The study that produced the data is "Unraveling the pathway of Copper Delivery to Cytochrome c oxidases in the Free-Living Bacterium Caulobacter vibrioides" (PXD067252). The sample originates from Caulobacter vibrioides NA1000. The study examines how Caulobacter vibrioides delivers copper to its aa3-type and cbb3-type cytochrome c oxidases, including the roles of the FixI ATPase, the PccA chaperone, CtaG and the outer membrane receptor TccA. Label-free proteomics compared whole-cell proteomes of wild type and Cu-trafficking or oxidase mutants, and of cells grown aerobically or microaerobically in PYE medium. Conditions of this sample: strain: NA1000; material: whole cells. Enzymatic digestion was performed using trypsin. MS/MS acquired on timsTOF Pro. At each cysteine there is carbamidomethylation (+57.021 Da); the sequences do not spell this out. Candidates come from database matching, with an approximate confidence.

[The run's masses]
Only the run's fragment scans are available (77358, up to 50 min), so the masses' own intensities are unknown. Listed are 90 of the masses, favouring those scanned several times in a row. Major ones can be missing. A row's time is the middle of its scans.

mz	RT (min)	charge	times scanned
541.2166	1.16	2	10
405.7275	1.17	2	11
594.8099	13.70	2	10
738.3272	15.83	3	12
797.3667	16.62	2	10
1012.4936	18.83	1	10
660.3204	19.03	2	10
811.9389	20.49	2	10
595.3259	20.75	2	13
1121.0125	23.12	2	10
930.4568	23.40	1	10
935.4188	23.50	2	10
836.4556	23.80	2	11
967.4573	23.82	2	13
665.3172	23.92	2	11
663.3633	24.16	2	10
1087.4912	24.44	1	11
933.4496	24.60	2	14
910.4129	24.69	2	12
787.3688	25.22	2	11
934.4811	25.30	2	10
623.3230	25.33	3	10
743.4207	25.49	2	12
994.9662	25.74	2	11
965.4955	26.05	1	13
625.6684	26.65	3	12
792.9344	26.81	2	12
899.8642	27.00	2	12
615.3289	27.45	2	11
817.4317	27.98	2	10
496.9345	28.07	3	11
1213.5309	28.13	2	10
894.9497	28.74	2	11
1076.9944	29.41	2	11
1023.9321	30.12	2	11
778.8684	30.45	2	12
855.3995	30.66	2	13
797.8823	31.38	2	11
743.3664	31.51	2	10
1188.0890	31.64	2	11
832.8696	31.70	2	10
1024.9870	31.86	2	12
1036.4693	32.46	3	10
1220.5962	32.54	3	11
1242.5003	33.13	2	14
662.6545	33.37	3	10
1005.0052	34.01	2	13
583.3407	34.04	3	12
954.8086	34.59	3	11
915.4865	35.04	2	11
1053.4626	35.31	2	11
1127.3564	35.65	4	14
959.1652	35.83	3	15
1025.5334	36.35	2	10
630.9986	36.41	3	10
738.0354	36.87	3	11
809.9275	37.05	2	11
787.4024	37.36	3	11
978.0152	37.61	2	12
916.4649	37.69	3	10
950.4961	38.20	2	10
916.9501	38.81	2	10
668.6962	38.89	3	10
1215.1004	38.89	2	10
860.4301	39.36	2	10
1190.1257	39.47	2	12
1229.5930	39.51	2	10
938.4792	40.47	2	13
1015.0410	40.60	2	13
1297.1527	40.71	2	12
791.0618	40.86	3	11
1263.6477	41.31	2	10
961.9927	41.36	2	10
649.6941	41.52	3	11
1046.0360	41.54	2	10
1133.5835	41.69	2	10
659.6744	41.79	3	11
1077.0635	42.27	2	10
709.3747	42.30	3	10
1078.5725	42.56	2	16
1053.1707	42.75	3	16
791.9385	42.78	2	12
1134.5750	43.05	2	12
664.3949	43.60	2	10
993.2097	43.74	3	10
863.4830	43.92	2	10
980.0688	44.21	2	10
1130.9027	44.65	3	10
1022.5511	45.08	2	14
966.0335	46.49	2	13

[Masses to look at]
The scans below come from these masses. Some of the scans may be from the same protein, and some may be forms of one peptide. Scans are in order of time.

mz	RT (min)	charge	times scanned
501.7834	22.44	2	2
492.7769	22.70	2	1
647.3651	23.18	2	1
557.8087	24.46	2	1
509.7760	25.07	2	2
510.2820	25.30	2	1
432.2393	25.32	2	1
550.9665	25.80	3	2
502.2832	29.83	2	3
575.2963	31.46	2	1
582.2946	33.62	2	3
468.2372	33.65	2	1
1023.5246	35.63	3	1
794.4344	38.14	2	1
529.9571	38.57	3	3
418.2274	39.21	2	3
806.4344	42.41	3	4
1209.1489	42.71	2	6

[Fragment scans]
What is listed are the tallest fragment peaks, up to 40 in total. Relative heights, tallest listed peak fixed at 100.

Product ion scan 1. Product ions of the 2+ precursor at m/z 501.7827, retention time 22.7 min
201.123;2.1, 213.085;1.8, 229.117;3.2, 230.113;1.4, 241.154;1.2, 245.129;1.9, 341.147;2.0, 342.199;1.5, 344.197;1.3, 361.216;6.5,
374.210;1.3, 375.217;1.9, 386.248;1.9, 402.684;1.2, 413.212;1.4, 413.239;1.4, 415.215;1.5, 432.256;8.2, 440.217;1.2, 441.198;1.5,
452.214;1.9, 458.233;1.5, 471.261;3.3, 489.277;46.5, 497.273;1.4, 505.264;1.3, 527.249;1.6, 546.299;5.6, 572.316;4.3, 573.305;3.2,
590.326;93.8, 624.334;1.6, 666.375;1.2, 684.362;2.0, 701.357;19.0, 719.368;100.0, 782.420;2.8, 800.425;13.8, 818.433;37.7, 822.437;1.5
Interpreted peaks: 201.123 int(VE-CO); 229.117 int(VE); 230.113 int(TGA); 342.199 int(LVE); 361.216 y3; 413.239 b4; 432.256 y4; 489.277 y5; 572.316 y6-H2O; 590.326 y6; 624.334 b7-H2O; 701.357 y7-H2O; 719.368 y7; 800.425 y8-H2O; 818.433 y8
Call: ALVETGAVSR, probability 99%

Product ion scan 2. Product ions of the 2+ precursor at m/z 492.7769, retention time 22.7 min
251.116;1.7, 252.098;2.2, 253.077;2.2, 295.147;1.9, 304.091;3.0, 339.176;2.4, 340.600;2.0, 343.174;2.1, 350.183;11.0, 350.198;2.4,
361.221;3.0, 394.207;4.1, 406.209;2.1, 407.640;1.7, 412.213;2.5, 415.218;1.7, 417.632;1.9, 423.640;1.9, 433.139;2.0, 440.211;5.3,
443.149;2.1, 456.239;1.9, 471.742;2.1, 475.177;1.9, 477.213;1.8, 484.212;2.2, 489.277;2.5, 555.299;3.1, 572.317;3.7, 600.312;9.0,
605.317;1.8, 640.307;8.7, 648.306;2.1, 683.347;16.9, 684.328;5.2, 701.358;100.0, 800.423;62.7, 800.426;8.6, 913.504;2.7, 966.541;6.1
Relative to scan 1, the neutral mass is about 18.01 Da lighter. Recurring here: scan 1's y3 and y5. Shifted by that mass: scan 1's y6 to 572.317, y7 to 701.358, y8 to 800.426.
Interpreted peaks: 361.221 y3; 489.277 y5; 572.317 y6; 683.347 y7-H2O; 684.328 y7-NH3; 701.358 y7; 800.426 y8; 913.504 y9
Call: ALVET[Dehydrated]GAVSR, probability 75%; else ALVE[Dehydrated]TGAVSR, probability 10%

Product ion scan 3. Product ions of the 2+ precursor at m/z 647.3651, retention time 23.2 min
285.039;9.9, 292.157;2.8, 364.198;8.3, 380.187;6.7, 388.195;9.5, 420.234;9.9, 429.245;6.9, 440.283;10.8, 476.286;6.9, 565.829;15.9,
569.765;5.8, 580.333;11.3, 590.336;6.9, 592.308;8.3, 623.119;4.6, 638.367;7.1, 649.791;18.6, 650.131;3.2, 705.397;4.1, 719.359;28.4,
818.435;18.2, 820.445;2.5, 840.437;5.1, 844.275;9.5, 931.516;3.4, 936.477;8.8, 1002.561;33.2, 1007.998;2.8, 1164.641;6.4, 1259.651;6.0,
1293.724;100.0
Interpreted peaks: 476.286 b4; 565.829 y11(2+); 638.367 precursor-H2O(2+); 719.359 y7; 818.435 y8; 931.516 y9; 1002.561 y10
Call: YKALVETGAVSR, probability 99%

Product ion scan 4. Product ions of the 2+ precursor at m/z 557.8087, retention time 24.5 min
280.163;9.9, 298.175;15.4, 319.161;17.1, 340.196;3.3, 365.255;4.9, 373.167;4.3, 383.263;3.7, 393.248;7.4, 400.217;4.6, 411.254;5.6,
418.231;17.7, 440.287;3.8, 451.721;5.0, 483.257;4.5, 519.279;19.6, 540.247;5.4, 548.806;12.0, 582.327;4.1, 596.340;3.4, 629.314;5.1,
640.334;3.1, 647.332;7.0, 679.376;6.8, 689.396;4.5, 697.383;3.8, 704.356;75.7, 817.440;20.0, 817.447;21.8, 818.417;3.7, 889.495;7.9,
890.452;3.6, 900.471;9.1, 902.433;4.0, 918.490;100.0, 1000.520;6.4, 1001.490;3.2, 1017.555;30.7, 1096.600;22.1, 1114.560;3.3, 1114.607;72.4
Interpreted peaks: 280.163 b3-H2O; 298.175 b3; 319.161 y3; 383.263 a4; 393.248 b4-H2O; 400.217 y4-H2O; 411.254 b4; 418.231 y4; 519.279 y5; 548.806 precursor-H2O(2+); 596.340 b6; 629.314 y6-H2O; 647.332 y6; 679.376 b7-H2O; 697.383 b7; 704.356 y7; 817.440 y8; 900.471 y9-H2O; 918.490 y9; 1000.520 y10-NH3; 1017.555 y10; 1114.607 precursor
Call: PVTLGQTVGDK, probability 99%

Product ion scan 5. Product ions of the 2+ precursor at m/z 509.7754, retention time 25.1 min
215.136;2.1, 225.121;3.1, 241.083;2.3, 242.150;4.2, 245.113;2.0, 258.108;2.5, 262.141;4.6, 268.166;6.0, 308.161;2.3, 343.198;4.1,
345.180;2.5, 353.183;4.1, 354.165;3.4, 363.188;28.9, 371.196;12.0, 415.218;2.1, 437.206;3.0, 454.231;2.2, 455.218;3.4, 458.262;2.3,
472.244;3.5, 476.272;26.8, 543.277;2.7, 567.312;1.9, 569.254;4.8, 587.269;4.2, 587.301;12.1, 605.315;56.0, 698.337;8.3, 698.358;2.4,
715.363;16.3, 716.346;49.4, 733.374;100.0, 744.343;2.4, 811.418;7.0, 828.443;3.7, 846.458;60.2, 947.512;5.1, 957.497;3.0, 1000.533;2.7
Interpreted peaks: 242.150 int(IQ); 245.113 y2-NH3; 258.108 int(QE); 262.141 y2; 268.166 b3-H2O; 343.198 int(TIQ); 345.180 y3-H2O; 353.183 int(IQE-H2O); 363.188 y3; 371.196 int(IQE); 415.218 y7-NH3(2+); 458.262 y4-H2O; 472.244 int(TIQE); 476.272 y4; 543.277 b5; 587.301 y5-H2O; 605.315 y5; 715.363 y6-H2O; 716.346 y6-NH3; 733.374 y6; 828.443 y7-H2O; 846.458 y7; 947.512 y8
Call: ATIQELTDK, probability 99%

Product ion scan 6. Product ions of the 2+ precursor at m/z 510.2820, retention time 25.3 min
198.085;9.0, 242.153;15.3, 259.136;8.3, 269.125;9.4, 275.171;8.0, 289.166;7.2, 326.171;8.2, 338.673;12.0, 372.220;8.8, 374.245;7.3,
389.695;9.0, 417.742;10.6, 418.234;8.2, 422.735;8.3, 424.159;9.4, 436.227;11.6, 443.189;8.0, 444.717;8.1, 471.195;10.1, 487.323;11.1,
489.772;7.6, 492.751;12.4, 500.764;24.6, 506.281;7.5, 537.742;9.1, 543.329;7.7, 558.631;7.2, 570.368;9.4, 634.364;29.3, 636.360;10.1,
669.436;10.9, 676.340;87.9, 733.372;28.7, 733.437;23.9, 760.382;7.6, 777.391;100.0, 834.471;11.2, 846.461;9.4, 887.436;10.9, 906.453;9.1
Interpreted peaks: 269.125 b4-H2O; 275.171 y3; 374.245 y4; 417.742 y8(2+); 487.323 y5; 634.364 y6; 733.437 y7; 834.471 y8
Call: GGATVM[Oxidation]LVGAK, probability 99%

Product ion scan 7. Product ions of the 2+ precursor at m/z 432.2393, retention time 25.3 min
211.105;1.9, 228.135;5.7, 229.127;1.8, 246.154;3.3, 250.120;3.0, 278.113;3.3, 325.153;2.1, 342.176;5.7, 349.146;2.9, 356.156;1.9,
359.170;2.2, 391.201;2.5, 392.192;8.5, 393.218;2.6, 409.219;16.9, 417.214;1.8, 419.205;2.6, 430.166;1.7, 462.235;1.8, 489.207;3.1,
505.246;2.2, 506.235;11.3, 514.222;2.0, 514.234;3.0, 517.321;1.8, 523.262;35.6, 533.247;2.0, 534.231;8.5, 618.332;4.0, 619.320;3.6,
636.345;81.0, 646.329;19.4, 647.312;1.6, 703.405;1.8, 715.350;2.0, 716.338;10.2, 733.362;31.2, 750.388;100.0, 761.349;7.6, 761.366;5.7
Interpreted peaks: 211.105 b2-NH3; 228.135 b2; 229.127 y2-NH3; 246.154 y2; 250.120 int(NY-CO); 278.113 int(NY); 342.176 int(NLN); 392.192 y3-NH3; 409.219 y3; 462.235 int(LNYA); 506.235 y4-NH3; 523.262 y4; 619.320 y5-NH3; 636.345 y5; 733.362 y6-NH3; 750.388 y6
Call: INLNYAR, probability 99%

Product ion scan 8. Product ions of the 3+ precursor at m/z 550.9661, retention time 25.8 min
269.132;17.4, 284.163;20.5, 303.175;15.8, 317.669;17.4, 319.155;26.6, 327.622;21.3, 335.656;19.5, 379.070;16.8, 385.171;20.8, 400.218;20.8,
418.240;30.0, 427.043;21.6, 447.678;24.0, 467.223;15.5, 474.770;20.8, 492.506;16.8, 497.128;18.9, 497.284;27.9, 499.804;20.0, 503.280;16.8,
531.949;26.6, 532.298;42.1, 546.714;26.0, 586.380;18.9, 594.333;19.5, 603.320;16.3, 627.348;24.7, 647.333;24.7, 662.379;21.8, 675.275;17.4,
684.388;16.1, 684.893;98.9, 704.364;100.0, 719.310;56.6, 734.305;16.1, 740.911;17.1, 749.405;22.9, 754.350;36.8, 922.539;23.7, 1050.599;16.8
Relative to scan 4, the neutral mass is about 536.27 Da heavier. Shared peaks include that scan's y3, y6 and y7.
Interpreted peaks: 317.669 b6(2+); 319.155 y3; 400.218 y4-H2O; 627.348 y12-NH3(2+); 647.333 y6; 684.388 y13(2+); 704.364 y7
Call: GPEPRPVTLGQTVGDK, probability 90%

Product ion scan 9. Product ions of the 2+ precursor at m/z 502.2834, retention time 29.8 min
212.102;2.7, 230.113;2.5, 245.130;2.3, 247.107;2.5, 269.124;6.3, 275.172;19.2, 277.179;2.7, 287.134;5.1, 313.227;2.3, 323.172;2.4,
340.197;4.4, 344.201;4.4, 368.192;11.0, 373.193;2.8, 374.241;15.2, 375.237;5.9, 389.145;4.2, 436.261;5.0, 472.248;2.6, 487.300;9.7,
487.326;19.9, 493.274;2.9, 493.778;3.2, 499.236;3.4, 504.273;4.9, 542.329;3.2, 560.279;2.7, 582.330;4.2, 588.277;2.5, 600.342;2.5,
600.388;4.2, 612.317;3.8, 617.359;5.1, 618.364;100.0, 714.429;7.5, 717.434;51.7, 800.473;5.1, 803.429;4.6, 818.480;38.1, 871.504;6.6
Against scan 6, the neutral mass is about 16.00 Da lighter. The peaks in common include scan 6's y3, y4 and y5. Moved by the same mass: scan 6's y6 to 618.364, y7 to 717.434, y8 to 818.480.
Interpreted peaks: 212.102 int(GAT-H2O); 230.113 int(GAT); 245.130 int(ML); 269.124 b4-H2O; 275.172 y3; 287.134 b4; 344.201 int(VML); 368.192 b5-H2O; 374.241 y4; 436.261 y9-H2O(2+); 487.326 y5; 493.274 precursor-H2O(2+); 493.778 precursor-NH3(2+); 499.236 b6-H2O; 612.317 b7-H2O; 618.364 y6; 717.434 y7; 800.473 y8-H2O; 818.480 y8; 871.504 y9-H2O
Call: GGATVMLVGAK, probability 99%

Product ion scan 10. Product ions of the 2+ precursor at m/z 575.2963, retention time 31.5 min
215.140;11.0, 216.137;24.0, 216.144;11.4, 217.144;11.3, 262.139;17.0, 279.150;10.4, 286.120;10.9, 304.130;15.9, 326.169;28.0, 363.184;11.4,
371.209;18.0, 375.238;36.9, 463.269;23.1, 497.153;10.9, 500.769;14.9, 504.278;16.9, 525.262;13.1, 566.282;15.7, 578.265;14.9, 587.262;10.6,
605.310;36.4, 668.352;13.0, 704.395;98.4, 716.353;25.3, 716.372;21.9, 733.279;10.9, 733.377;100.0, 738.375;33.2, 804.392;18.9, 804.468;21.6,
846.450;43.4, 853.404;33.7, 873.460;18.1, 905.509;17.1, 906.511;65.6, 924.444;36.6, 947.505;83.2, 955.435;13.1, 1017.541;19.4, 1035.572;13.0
Compared with scan 5, this peptide measures about 131.04 Da heavier. Shared peaks include scan 5's y2, y3, y5, y6, y7 and y8.
Interpreted peaks: 262.139 y2; 286.120 b3-H2O; 304.130 b3; 363.184 y3; 500.769 y9-H2O(2+); 566.282 precursor-H2O(2+); 605.310 y5; 733.377 y6; 846.450 y7; 947.505 y8
Call: MATIQELTDK, probability 99%

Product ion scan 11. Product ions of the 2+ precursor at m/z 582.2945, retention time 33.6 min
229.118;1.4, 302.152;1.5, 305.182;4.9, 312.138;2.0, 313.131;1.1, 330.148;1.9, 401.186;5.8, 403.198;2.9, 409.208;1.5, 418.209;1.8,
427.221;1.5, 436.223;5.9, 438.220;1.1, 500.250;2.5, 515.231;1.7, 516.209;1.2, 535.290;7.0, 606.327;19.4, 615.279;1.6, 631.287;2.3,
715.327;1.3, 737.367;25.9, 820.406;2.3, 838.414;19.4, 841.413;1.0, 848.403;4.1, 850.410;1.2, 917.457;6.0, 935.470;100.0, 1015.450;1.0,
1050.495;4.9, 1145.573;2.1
Interpreted peaks: 229.118 b2; 302.152 int(MAV); 305.182 y3; 312.138 int(PTM-H2O); 330.148 int(PTM); 401.186 int(PTMA); 403.198 int(TMAV); 409.208 b4-H2O; 418.209 y4-H2O; 427.221 b4; 436.223 y4; 500.250 int(PTMAV); 535.290 y5; 606.327 y6; 737.367 y7; 820.406 y8-H2O; 838.414 y8; 917.457 y9-H2O; 935.470 y9; 1050.495 y10
Call: LDPTMAVMTGK, probability 99%

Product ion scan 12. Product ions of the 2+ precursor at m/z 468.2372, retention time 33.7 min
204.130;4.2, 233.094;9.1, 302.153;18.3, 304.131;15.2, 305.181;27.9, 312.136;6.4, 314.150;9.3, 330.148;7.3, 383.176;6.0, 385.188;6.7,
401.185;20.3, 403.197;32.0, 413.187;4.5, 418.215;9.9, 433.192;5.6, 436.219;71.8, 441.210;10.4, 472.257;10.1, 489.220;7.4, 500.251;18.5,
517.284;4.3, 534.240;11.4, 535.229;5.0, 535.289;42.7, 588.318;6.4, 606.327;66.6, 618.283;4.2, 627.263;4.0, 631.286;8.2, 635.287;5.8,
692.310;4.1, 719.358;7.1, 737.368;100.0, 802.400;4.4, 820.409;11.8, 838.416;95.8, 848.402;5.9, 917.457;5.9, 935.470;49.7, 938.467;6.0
Against scan 11, this peptide measures about 228.11 Da lighter. The peaks in common include that scan's y3, y4, y5, y6, y7 and y8.
Interpreted peaks: 233.094 int(TM); 302.153 a3; 304.131 int(TMA); 305.181 y3; 312.136 b3-H2O; 330.148 b3; 383.176 b4-H2O; 401.185 b4; 403.197 int(TMAV); 418.215 y4-H2O; 433.192 int(MAVM); 436.219 y4; 472.257 a5; 500.251 b5; 517.284 y5-H2O; 535.289 y5; 588.318 y6-H2O; 606.327 y6; 631.286 b6; 719.358 y7-H2O; 737.368 y7; 820.409 y8-H2O; 838.416 y8; 935.470 precursor
Call: PTMAVMTGK, probability 99%

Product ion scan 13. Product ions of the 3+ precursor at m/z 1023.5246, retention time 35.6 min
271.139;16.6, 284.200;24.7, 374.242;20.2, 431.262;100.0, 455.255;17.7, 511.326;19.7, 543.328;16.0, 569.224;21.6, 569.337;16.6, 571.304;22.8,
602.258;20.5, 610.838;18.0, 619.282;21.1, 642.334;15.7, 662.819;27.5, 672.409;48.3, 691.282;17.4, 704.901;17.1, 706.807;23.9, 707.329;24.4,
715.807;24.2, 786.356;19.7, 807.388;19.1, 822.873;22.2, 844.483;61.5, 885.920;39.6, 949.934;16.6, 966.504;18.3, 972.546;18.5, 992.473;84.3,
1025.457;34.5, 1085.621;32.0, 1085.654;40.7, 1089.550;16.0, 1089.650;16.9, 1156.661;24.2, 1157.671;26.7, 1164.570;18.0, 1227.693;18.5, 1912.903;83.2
Interpreted peaks: 271.139 int(AQA); 284.200 b3; 374.242 y3; 431.262 y4; 543.328 y11(2+); 571.304 b6; 642.334 b7; 662.819 b13-NH3(2+); 672.409 y7; 704.901 y15-H2O(2+); 786.356 b15(2+); 844.483 y9; 885.920 b17(2+); 972.546 y10; 992.473 b20(2+); 1085.621 y11; 1156.661 y12; 1157.671 y12+i; 1164.570 y23(2+); 1227.693 y13; 1912.903 b19
Call: ALVETGAVSRQDNDDAQAAALQTAAAVGVQK, probability 90%

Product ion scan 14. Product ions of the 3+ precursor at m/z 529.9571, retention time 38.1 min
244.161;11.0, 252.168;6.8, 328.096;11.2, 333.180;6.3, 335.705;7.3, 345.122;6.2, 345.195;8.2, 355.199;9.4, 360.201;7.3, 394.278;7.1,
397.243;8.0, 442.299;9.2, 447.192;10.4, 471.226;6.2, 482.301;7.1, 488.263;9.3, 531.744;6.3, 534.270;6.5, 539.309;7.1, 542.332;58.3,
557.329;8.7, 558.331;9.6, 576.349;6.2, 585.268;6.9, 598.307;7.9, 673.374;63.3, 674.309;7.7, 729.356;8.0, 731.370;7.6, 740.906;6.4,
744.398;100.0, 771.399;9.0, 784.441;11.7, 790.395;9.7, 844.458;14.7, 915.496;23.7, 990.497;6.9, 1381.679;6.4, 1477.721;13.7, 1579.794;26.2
Interpreted peaks: 244.161 y2; 355.199 y3-NH3; 442.299 b4; 447.192 int(LSDM); 539.309 b5-H2O; 542.332 y5; 557.329 b5; 673.374 y6; 744.398 y7; 844.458 b8; 915.496 b9
Call: LKLSDMGVAMGLQPK, probability 90%

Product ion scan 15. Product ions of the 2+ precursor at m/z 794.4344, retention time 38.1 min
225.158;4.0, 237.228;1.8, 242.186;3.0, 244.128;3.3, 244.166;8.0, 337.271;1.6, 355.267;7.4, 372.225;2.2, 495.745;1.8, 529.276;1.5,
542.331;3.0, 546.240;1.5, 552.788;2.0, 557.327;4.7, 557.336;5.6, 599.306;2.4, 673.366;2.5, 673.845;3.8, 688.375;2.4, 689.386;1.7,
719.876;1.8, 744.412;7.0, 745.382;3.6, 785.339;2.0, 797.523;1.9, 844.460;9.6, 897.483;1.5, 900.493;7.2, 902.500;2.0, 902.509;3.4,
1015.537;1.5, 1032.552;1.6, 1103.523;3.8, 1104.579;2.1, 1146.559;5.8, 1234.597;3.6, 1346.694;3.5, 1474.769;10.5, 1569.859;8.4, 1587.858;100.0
Same neutral mass as scan 14, in a different charge state and at about the same time. Shared peaks include scan 14's b5, b8, y2, y5, y6 and y7.
Interpreted peaks: 225.158 b2-NH3; 242.186 b2; 244.166 y2; 355.267 b3; 372.225 y3; 542.331 y5; 557.327 b5; 673.366 y6; 673.845 y13(2+); 688.375 b6; 744.412 y7; 745.382 b7; 844.460 b8; 897.483 b9-H2O; 900.493 y9; 1146.559 y11; 1346.694 y13; 1474.769 y14; 1587.858 precursor
Call: LKLSDMGVAMGLQPK, probability 99%

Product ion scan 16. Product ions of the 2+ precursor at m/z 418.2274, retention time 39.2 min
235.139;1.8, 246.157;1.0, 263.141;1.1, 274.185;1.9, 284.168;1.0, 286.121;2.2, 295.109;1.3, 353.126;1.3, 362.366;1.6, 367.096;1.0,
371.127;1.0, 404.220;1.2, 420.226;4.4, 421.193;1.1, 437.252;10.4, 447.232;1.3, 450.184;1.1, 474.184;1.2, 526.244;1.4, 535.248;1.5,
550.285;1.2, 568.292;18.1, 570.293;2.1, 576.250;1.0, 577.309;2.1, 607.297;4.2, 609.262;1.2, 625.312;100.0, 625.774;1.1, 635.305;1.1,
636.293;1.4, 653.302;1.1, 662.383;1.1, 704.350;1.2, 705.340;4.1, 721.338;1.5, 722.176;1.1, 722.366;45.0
Interpreted peaks: 263.141 int(YV); 274.185 y2; 286.121 int(PGM); 295.109 int(MY); 420.226 y3-NH3; 437.252 y3; 568.292 y4; 625.312 y5; 705.340 y6-NH3; 722.366 y6
Call: LPGMYVR, probability 99%

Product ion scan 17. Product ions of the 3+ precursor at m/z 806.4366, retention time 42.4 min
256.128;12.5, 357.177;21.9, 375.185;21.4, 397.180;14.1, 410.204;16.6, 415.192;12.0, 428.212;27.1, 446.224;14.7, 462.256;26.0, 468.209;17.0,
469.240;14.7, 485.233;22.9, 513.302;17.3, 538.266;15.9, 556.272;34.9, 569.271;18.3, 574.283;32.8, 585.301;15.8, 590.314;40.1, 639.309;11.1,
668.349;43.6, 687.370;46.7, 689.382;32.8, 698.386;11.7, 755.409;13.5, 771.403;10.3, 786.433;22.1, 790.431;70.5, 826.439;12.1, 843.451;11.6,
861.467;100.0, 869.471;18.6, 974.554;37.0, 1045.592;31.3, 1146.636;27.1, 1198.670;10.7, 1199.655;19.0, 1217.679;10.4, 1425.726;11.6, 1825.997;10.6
Interpreted peaks: 256.128 b3-H2O; 357.177 b4-H2O; 375.185 b4; 415.192 int(TANQ); 428.212 b5-H2O; 446.224 b5; 462.256 y4; 485.233 b6-H2O; 556.272 b7-H2O; 574.283 b7; 590.314 y5; 687.370 b8; 689.382 y6; 786.433 b9; 790.431 y7; 843.451 y8-H2O; 861.467 y8; 869.471 b10-H2O; 974.554 y9; 1045.592 y10; 1146.636 y11; 1199.655 y12-H2O; 1217.679 y12; 1425.726 b16-H2O; 1825.997 y18-H2O
Call: SSVTAGALVTANQATALATVQDLSK, probability 99%

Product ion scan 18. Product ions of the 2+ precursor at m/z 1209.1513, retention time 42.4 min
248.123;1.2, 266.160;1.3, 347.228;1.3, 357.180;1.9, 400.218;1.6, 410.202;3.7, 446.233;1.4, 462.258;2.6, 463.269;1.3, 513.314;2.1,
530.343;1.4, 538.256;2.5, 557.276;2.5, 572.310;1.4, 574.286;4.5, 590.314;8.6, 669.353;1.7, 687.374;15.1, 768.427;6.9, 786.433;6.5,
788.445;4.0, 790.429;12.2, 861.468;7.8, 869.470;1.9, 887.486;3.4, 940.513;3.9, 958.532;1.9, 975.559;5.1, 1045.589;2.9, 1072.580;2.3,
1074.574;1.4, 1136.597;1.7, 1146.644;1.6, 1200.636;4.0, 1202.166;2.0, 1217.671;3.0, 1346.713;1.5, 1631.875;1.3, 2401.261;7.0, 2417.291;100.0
Same neutral mass as scan 17, in a different charge state and at about the same time. Shared peaks include scan 17's b9, y4, y5, y7, y8, y10, y11 and y12.
Interpreted peaks: 347.228 y3; 357.180 b4-H2O; 400.218 int(ATVQ); 446.233 b5; 462.258 y4; 572.310 y5-H2O; 574.286 b7; 590.314 y5; 669.353 b8-H2O; 687.374 b8; 768.427 b9-H2O; 786.433 b9; 790.429 y7; 861.468 y8; 869.470 b10-H2O; 887.486 b10; 940.513 b11-H2O; 958.532 b11; 1045.589 y10; 1072.580 b12; 1146.644 y11; 1200.636 b13; 1217.671 y12; 1631.875 y16; 2417.291 precursor
Call: SSVTAGALVTANQATALATVQDLSK, probability 99%

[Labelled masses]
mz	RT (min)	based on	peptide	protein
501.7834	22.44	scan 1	ALVETGAVSR	Periplasmic multidrug efflux lipoprotein (A0A0H3C5Q7)
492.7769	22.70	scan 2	ALVET[Dehydrated]GAVSR (site uncertain)	Periplasmic multidrug efflux lipoprotein (A0A0H3C5Q7)
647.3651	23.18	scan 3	YKALVETGAVSR	Periplasmic multidrug efflux lipoprotein (A0A0H3C5Q7)
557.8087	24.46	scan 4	PVTLGQTVGDK	Periplasmic multidrug efflux lipoprotein (A0A0H3C5Q7)
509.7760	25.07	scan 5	ATIQELTDK	Nonspecific lipid-transfer protein (A0A0H3CBU0)
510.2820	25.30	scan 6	GGATVM[Oxidation]LVGAK	Periplasmic multidrug efflux lipoprotein (A0A0H3C5Q7)
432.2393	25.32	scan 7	INLNYAR	Periplasmic multidrug efflux lipoprotein (A0A0H3C5Q7)
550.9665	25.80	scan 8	GPEPRPVTLGQTVGDK	Periplasmic multidrug efflux lipoprotein (A0A0H3C5Q7)
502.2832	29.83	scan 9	GGATVMLVGAK	Periplasmic multidrug efflux lipoprotein (A0A0H3C5Q7)
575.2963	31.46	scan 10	MATIQELTDK	Nonspecific lipid-transfer protein (A0A0H3CBU0)
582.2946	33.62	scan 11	LDPTMAVMTGK	Nonspecific lipid-transfer protein (A0A0H3CBU0)
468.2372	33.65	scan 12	PTMAVMTGK	Nonspecific lipid-transfer protein (A0A0H3CBU0)
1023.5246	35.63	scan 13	ALVETGAVSRQDNDDAQAAALQTAAAVGVQK	Periplasmic multidrug efflux lipoprotein (A0A0H3C5Q7)
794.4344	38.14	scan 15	LKLSDMGVAMGLQPK	Nonspecific lipid-transfer protein (A0A0H3CBU0)
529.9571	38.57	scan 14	LKLSDMGVAMGLQPK	Nonspecific lipid-transfer protein (A0A0H3CBU0)
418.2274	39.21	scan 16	LPGMYVR	Periplasmic multidrug efflux lipoprotein (A0A0H3C5Q7)
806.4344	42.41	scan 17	SSVTAGALVTANQATALATVQDLSK	Periplasmic multidrug efflux lipoprotein (A0A0H3C5Q7)
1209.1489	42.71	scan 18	SSVTAGALVTANQATALATVQDLSK	Periplasmic multidrug efflux lipoprotein (A0A0H3C5Q7)

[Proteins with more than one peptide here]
- Scans 1, 2, 3, 4, 6, 7, 8, 9, 13, 16, 17 and 18: 9 peptides of Periplasmic multidrug efflux lipoprotein (CCNA_00851, A0A0H3C5Q7). These scans cover residues 131-163, 171-177, 189-213, 289-295 and 320-346 of its 388 residues.
- Scans 5, 10, 11, 12, 14 and 15: 5 peptides of Nonspecific lipid-transfer protein (CCNA_02337, A0A0H3CBU0). These scans cover residues 1-10 and 68-93 of its 102 residues.